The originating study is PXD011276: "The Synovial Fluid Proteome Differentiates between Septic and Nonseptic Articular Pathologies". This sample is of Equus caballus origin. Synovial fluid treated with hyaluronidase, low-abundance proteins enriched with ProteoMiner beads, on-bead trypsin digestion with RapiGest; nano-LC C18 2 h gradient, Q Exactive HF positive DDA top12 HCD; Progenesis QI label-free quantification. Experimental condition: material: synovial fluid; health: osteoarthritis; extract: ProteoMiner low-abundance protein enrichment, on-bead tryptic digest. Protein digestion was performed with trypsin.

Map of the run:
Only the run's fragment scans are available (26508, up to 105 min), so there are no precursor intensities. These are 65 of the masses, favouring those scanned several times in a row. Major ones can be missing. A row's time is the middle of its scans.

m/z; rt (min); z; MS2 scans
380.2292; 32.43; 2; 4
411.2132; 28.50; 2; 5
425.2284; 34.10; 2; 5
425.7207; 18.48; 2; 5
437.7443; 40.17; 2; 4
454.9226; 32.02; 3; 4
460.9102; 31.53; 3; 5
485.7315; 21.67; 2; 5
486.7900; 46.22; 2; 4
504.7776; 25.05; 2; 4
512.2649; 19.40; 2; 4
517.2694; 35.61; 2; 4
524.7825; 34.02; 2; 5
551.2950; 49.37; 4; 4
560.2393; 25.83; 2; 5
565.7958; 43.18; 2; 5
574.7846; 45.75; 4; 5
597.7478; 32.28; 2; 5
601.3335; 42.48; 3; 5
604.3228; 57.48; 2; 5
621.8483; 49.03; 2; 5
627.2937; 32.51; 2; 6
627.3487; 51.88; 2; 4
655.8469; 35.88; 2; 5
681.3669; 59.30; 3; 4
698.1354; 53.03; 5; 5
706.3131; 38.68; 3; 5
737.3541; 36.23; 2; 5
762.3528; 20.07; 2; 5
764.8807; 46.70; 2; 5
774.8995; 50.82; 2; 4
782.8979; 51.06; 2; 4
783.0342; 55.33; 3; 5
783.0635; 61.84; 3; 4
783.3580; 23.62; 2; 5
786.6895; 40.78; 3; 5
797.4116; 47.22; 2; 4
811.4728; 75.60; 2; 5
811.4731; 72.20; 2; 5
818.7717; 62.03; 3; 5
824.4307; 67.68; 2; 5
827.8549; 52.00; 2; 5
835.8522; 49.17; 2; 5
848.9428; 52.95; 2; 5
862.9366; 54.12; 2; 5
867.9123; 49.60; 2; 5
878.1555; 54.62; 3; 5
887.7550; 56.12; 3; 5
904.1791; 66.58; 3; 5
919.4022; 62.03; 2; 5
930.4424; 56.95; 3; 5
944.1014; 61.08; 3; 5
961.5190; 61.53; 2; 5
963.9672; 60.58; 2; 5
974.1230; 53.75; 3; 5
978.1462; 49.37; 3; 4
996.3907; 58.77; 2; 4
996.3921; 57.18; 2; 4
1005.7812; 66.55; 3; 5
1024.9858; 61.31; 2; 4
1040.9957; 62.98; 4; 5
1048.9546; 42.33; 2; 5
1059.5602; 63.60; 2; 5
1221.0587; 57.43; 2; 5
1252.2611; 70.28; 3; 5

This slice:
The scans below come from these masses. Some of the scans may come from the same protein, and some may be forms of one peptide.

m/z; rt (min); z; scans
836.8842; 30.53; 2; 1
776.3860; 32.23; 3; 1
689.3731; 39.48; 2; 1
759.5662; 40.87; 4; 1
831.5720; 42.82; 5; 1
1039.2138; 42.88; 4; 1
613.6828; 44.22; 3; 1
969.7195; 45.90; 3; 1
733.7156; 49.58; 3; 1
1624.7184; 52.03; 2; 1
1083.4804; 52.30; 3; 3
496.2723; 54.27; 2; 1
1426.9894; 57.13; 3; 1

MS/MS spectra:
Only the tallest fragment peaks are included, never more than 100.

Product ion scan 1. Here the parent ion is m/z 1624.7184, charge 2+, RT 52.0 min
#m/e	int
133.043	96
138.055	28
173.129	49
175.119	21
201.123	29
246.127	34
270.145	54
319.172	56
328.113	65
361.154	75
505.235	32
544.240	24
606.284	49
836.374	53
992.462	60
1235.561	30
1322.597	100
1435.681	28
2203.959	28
Explained peaks:
y1 +R: 175.119
y3 +GS: 319.172
y5 +GE: 505.235
y6 +T: 606.284
y8 +TE: 836.374
y10 +GV: 992.462
y12 +GW: 1235.561
y13 +S: 1322.597
y14 +I: 1435.681
y21: 2203.959
b2 +TV: 201.123
b3 +C(cam): 361.154
a2: 173.129
internal-PDD: 328.113
imm(C(cam)): 133.043
Candidate peptides: {"TVC(cam)LPDDPFPSGTEC(cam)HISGWGVTETGEGSR": "90%"}

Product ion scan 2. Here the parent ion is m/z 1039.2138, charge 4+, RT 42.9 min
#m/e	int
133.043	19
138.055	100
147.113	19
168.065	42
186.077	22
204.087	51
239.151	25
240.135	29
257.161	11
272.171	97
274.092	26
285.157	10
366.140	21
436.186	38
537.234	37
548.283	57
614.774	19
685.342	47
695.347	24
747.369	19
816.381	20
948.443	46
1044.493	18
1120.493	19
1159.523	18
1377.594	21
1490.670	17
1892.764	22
Explained peaks:
y1 +K: 147.113
y3 +C(cam)E: 436.186
y4 +T: 537.234
y6 +PL: 747.369
y9 +SGG: 948.443
y11 +GD: 1120.493
y18: 1892.764
b4: 548.283
b5 +H: 685.342
b6 +M: 816.381
b8 +ID: 1044.493
b9 +D: 1159.523
b11 +SM: 1377.594
b12 +I: 1490.670
b10-18^2+: 614.774
internal-QK: 257.161
internal-GNL: 285.157
imm(C(cam)): 133.043
Candidate peptides: {"RLYDHMIDDSMIC(cam)AGNLQKPGQDSC(cam)QGDSGGPLTC(cam)EK": "90%"}

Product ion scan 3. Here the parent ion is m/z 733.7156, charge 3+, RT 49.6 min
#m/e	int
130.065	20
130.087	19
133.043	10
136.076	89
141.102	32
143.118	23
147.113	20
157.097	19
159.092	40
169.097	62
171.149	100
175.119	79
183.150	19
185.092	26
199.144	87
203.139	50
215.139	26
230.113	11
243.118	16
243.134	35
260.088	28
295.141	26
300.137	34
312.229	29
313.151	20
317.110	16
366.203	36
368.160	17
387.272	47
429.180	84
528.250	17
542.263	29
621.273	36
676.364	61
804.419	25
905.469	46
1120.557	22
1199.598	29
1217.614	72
Explained peaks:
y1 +R: 175.119
y3 +VI: 387.272
y6 +SSD: 676.364
y7 +Q: 804.419
y8 +T: 905.469
y10 +SQ: 1120.557
y11 +P: 1217.614
b2 +VV: 199.144
b3 +L: 312.229
y11-18: 1199.598
a2: 171.149
internal-PA-28: 141.102
internal-PS-28: 157.097
internal-PA: 169.097
internal-PS: 185.092
internal-LE-28: 215.139
internal-QT: 230.113
internal-LE: 243.134
internal-PSQ-18: 295.141
internal-PAM: 300.137
internal-PSQ: 313.151
internal-EPAM: 429.180
internal-PAMEI: 542.263
Candidate peptides: {"VVLEPAMEIPSQTQSSDVIR": "90%"}

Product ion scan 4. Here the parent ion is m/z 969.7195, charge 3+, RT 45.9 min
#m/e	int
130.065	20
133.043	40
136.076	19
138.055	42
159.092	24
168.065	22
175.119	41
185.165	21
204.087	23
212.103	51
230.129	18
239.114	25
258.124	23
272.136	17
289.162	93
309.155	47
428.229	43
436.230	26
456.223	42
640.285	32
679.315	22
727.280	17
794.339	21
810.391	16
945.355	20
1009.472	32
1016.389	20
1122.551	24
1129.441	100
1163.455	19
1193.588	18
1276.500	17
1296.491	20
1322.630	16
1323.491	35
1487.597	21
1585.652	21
Explained peaks:
y1 +R: 175.119
y2 +N: 289.162
y5 +YC(cam)D: 727.280
y7 +SM: 945.355
y9 +PS: 1129.441
y10 +F: 1276.500
y12 +PN: 1487.597
b2 +HT: 239.114
b6: 640.285
b9 +SEC(cam): 1016.389
b10 +F: 1163.455
b11 +C(cam): 1323.491
y2-17: 272.136
internal-PN: 212.103
internal-PPN: 309.155
internal-PPNF: 456.223
imm(C(cam)): 133.043
imm(Y): 136.076
Candidate peptides: {"HTLGC(cam)ASEC(cam)FC(cam)PPNFPSSMYC(cam)DNR": "99%"}

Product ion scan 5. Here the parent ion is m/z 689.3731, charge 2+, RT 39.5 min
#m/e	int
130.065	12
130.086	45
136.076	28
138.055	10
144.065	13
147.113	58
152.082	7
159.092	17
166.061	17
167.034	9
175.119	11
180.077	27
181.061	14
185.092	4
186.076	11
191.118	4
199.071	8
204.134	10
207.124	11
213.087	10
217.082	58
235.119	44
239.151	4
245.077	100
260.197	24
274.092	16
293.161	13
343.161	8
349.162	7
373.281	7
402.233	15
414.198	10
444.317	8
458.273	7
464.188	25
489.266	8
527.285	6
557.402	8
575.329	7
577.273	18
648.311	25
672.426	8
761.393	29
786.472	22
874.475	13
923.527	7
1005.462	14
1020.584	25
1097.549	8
Explained peaks:
y1 +K: 147.113
y2 +L: 260.197
y3 +L: 373.281
y4 +A: 444.317
y5 +I: 557.402
y6 +D: 672.426
y7 +N: 786.472
y8 +H: 923.527
y9 +P: 1020.584
b2 +DE: 245.077
b9: 1005.462
y1-17: 130.086
a2: 217.082
internal-PH-28: 207.124
internal-PH: 235.119
internal-NDI: 343.161
internal-PHN: 349.162
internal-NDIA: 414.198
internal-PHND: 464.188
internal-PHNDI: 577.273
internal-PHNDIA: 648.311
Candidate peptides: {"DEIPHNDIALLK": "99%"}

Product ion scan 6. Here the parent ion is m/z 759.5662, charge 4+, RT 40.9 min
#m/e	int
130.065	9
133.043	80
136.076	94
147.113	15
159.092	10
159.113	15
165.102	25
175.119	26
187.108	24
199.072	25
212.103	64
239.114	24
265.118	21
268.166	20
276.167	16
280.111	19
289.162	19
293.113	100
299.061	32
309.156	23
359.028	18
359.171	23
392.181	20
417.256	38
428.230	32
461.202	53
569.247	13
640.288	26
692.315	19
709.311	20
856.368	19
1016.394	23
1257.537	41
Compared with scan 4, the neutral mass is about 128.10 Da heavier. Recurring here: that scan's b2, b6 and b9. Moved by the same mass: scan 4's y2 to 417.256 (y3 here), y9 to 1257.537 (y10 here).
Explained peaks:
y1 +K: 147.113
y3 +NR: 417.256
y5 +C(cam)D: 692.315
y10: 1257.537
b2 +HT: 239.114
b5 +LGC(cam): 569.247
b6 +A: 640.288
b8 +SE: 856.368
b9 +C(cam): 1016.394
b7-18: 709.311
internal-PPN: 309.156
internal-PNF: 359.171
imm(C(cam)): 133.043
imm(Y): 136.076
Candidate peptides: {"HTLGC(cam)ASEC(cam)FC(cam)PPNFPSSMYC(cam)DNRK": "90%"}

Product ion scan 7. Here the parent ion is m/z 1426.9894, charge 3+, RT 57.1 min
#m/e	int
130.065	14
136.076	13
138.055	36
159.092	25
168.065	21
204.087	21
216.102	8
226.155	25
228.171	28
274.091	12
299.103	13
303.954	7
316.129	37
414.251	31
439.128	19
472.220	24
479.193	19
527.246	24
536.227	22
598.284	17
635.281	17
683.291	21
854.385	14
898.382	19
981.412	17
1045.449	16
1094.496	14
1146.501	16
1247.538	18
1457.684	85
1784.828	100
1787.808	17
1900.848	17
Explained peaks:
y5: 536.227
y6 +F: 683.291
y8 +SQ: 898.382
y9 +F: 1045.449
y10 +T: 1146.501
y11 +T: 1247.538
y13 +PL: 1457.684
y16 +PTE: 1784.828
b2 +VK: 228.171
b3 +W: 414.251
b7: 981.412
b8 +I: 1094.496
internal-PK: 226.155
internal-WE: 316.129
internal-YC(cam)D: 439.128
internal-WEY: 479.193
imm(Y): 136.076
imm(W): 159.092
Candidate peptides: {"VKWEYC(cam)DISAC(cam)SALDVAGPKEDPTEPLTTFSQFGSC(cam)GR": "90%"}

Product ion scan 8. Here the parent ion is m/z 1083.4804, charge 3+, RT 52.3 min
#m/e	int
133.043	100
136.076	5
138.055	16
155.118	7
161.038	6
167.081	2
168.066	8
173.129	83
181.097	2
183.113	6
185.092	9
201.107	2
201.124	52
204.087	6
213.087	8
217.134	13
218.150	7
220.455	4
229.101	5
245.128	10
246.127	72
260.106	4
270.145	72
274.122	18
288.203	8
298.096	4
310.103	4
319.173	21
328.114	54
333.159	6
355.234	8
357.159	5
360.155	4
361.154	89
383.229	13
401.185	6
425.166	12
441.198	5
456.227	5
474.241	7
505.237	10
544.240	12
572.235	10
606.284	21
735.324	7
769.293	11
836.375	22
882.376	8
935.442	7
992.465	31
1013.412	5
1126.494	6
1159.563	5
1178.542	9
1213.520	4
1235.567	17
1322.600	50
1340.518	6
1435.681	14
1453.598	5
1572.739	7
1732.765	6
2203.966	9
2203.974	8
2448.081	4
The same neutral mass as scan 1, in a different charge state and at about the same time. Shared peaks include that scan's y5, y6, y8, y10, y12, y13, y14 and y21.
Explained peaks:
y3 +GSR: 319.173
y5 +GE: 505.237
y6 +T: 606.284
y7 +E: 735.324
y8 +T: 836.375
y9 +V: 935.442
y10 +G: 992.465
y11 +W: 1178.542
y12 +G: 1235.567
y13 +S: 1322.600
y14 +I: 1435.681
y15 +H: 1572.739
y16 +C(cam): 1732.765
y21: 2203.966
y23 +PF: 2448.081
b2 +TV: 201.124
b3 +C(cam): 361.154
b4 +L: 474.241
b2-18: 183.113
b4-18: 456.227
a2: 173.129
a3: 333.159
internal-PS-18: 167.081
internal-PS: 185.092
internal-PD: 213.087
internal-PF-28: 217.134
internal-PF: 245.128
internal-C(cam)L-28: 246.127
internal-VC(cam): 260.106
internal-C(cam)L: 274.122
internal-C(cam)H: 298.096
internal-PDD: 328.114
internal-DPF: 360.155
internal-PDDP: 425.166
internal-LPDD: 441.198
internal-PDDPF: 572.235
imm(C(cam)): 133.043
Candidate peptides: {"TVC(cam)LPDDPFPSGTEC(cam)HISGWGVTETGEGSR": "99%"}

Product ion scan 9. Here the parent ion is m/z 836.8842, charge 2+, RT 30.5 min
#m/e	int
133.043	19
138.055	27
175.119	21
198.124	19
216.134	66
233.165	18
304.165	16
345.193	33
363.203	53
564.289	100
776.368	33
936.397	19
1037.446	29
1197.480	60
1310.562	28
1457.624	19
Explained peaks:
y1 +R: 175.119
y5: 564.289
y7 +PD: 776.368
y8 +C(cam): 936.397
y9 +T: 1037.446
y10 +C(cam): 1197.480
y11 +I: 1310.562
y12 +F: 1457.624
b2 +SK: 216.134
b3 +F: 363.203
b2-18: 198.124
b3-18: 345.193
imm(C(cam)): 133.043
Candidate peptides: {"SKFIC(cam)TC(cam)PDGFQGR": "99%"}

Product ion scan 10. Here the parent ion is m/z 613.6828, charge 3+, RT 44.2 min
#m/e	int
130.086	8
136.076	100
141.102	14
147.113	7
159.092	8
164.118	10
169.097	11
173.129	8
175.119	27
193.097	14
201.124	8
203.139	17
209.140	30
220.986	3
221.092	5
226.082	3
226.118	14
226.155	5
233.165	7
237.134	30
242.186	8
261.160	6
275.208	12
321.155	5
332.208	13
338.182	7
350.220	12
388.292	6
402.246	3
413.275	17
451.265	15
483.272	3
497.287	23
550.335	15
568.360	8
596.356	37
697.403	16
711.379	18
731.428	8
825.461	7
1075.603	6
Explained peaks:
y1 +K: 147.113
y2 +K: 275.208
y3 +L: 388.292
y6 +EDV: 731.428
y10: 1075.603
b2 +HV: 237.134
b3 +I: 350.220
b4 +F: 497.287
b5 +V: 596.356
y1-17: 130.086
b3-18: 332.208
a2: 209.140
a5: 568.360
internal-PAG: 226.118
Candidate peptides: {"HVIFVPAGSSLEDVLKK": "99%"}
Likely co-fragmented peptide: YNQGNQSGYQFVLYR [z=3] - y1 175.119, y2 338.182, y3 451.265, y4 550.335, y5 697.403, y6 825.461

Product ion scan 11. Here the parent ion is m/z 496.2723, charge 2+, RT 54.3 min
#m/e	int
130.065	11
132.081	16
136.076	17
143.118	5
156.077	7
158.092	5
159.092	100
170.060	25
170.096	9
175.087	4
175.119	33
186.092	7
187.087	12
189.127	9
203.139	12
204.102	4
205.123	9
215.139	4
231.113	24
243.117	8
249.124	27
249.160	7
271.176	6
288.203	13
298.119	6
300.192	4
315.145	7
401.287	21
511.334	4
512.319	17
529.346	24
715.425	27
Explained peaks:
y1 +R: 175.119
y2 +L: 288.203
y3 +L: 401.287
y4 +Q: 529.346
y5 +W: 715.425
y1-17: 158.092
y2-17: 271.176
y4-18: 511.334
y4-17: 512.319
a2: 249.124
internal-WQ: 315.145
imm(W): 159.092
Candidate peptides: {"EFWQLLR": "95%"}

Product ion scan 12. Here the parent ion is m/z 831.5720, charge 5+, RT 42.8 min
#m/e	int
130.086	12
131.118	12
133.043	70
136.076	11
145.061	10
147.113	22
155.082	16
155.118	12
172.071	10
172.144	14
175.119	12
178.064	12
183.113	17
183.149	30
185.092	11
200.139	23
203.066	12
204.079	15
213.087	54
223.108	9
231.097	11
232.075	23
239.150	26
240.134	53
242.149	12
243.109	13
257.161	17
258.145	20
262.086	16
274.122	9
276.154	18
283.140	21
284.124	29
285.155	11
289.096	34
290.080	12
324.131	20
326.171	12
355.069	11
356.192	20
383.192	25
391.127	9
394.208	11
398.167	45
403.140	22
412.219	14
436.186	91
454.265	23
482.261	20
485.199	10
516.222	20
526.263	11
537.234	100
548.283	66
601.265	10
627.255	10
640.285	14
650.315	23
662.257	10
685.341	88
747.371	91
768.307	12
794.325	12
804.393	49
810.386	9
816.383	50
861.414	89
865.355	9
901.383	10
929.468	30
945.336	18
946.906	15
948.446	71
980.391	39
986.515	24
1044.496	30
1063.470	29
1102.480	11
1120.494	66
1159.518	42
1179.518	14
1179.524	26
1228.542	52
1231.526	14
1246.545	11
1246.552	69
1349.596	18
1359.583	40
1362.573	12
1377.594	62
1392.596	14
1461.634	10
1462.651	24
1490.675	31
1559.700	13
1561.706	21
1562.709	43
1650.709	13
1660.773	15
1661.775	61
Same neutral mass as scan 2, in a different charge state and at about the same time. The peaks in common include that scan's b11, b12, y1, y3, y4, y6, y9 and y11.
Explained peaks:
y1 +K: 147.113
y2 +E: 276.154
y3 +C(cam): 436.186
y4 +T: 537.234
y5 +L: 650.315
y6 +P: 747.371
y7 +G: 804.393
y8 +G: 861.414
y9 +S: 948.446
y10 +D: 1063.470
y11 +G: 1120.494
b4: 548.283
b5 +H: 685.341
b6 +M: 816.383
b7 +I: 929.468
b8 +D: 1044.496
b9 +D: 1159.518
b10 +S: 1246.552
b11 +M: 1377.594
b12 +I: 1490.675
b13 +C(cam): 1650.709
b16^2+ +AGN: 946.906
y1-17: 130.086
y2-18: 258.145
y11-18: 1102.480
y12-17: 1231.526
y22-18^2+: 1179.524
b10-18: 1228.542
b11-18: 1359.583
a11: 1349.596
internal-SG: 145.061
internal-PG: 155.082
internal-GN: 172.071
internal-DS: 203.066
internal-C(cam)A-28: 204.079
internal-C(cam)A: 232.075
internal-LQ: 242.149
internal-AGN: 243.109
internal-QK: 257.161
internal-TC(cam): 262.086
internal-IC(cam): 274.122
internal-PGQ: 283.140
internal-GNL: 285.155
internal-C(cam)Q: 289.096
internal-C(cam)E: 290.080
internal-NLQ: 356.192
internal-TC(cam)E: 391.127
internal-PGQD: 398.167
internal-C(cam)AGN: 403.140
internal-PGQDS: 485.199
internal-PLTC(cam)E: 601.265
imm(C(cam)): 133.043
imm(Y): 136.076
Candidate peptides: {"RLYDHMIDDSMIC(cam)AGNLQKPGQDSC(cam)QGDSGGPLTC(cam)EK": "99%"}

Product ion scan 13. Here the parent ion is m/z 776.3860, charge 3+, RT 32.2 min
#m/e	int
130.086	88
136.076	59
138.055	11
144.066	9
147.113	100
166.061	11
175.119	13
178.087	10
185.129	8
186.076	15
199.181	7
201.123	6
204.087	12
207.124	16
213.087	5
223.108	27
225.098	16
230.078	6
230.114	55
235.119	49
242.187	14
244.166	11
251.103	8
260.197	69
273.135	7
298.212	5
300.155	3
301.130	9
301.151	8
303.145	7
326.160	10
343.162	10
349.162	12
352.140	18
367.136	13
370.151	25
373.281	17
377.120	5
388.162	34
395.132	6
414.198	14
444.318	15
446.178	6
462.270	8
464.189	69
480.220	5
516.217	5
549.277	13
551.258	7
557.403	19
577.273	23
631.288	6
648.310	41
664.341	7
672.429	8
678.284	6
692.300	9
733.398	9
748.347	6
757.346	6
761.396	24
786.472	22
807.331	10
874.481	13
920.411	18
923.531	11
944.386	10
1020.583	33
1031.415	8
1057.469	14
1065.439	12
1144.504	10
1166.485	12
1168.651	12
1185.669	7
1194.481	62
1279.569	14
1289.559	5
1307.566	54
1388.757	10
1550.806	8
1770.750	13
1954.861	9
Compared with scan 5, this peptide measures about 949.40 Da heavier. The peaks in common include that scan's y2, y3, y4, y5, y6, y7, y8 and y9. Shifted by that mass: that scan's b2 to 1194.481 (b9 here), b9 to 1954.861 (b16 here).
Explained peaks:
y1 +K: 147.113
y2 +L: 260.197
y3 +L: 373.281
y4 +A: 444.318
y5 +I: 557.403
y6 +D: 672.429
y7 +N: 786.472
y8 +H: 923.531
y8^2+: 462.270
y9 +P: 1020.583
b2 +YS: 251.103
b3 +H: 388.162
b8: 1065.439
b9 +E: 1194.481
b10 +I: 1307.566
b14: 1770.750
b16 +IA: 1954.861
y1-17: 130.086
y2-18: 242.187
b3-18: 370.151
b10-18: 1289.559
a2: 223.108
a9: 1166.485
a10: 1279.569
internal-IA: 185.129
internal-PH-28: 207.124
internal-SH: 225.098
internal-ND: 230.078
internal-PH: 235.119
internal-HY-28: 273.135
internal-IAL: 298.212
internal-DIA: 300.155
internal-HY: 301.130
internal-NDI: 343.162
internal-PHN: 349.162
internal-HND: 367.136
internal-NDIA: 414.198
internal-PHND: 464.189
internal-HNDI: 480.220
internal-PHNDI: 577.273
internal-PHNDIA: 648.310
imm(Y): 136.076
Candidate peptides: {"YSHYNERDEIPHNDIALLK": "99%"}

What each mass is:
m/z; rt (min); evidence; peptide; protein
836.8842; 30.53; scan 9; SKFIC(cam)TC(cam)PDGFQGR; HABP2
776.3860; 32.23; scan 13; YSHYNERDEIPHNDIALLK; HABP2
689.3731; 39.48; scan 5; DEIPHNDIALLK; HABP2
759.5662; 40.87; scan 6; HTLGC(cam)ASEC(cam)FC(cam)PPNFPSSMYC(cam)DNRK; OMD
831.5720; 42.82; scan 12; RLYDHMIDDSMIC(cam)AGNLQKPGQDSC(cam)QGDSGGPLTC(cam)EK; HABP2
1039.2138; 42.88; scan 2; RLYDHMIDDSMIC(cam)AGNLQKPGQDSC(cam)QGDSGGPLTC(cam)EK; HABP2
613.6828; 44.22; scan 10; HVIFVPAGSSLEDVLKK; TCN2
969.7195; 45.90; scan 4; HTLGC(cam)ASEC(cam)FC(cam)PPNFPSSMYC(cam)DNR; OMD
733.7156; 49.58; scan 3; VVLEPAMEIPSQTQSSDVIR; TCN2
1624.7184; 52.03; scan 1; TVC(cam)LPDDPFPSGTEC(cam)HISGWGVTETGEGSR; HABP2
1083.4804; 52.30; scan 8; TVC(cam)LPDDPFPSGTEC(cam)HISGWGVTETGEGSR; HABP2
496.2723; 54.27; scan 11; EFWQLLR; TCN2
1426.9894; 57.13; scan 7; VKWEYC(cam)DISAC(cam)SALDVAGPKEDPTEPLTTFSQFGSC(cam)GR; HABP2

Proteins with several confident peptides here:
- Scans 1, 2, 5, 7, 8, 9, 12 and 13: 6 peptides of Factor VII-activating protease (HABP2, A0A5F5PJC3). These scans cover residues 131-144, 225-262, 357-375, 392-421 and 440-476 of its 519 residues.
- Scans 3, 10 and 11: 3 peptides of Transcobalamin-2 (TCN2, A0A9L0TR27). These scans cover residues 524-543, 557-573 and 605-611 of its 639 residues.
- Scans 4 and 6: 2 peptides of Osteomodulin (OMD, F6ZRQ3). These scans cover residues 58-82 of its 422 residues.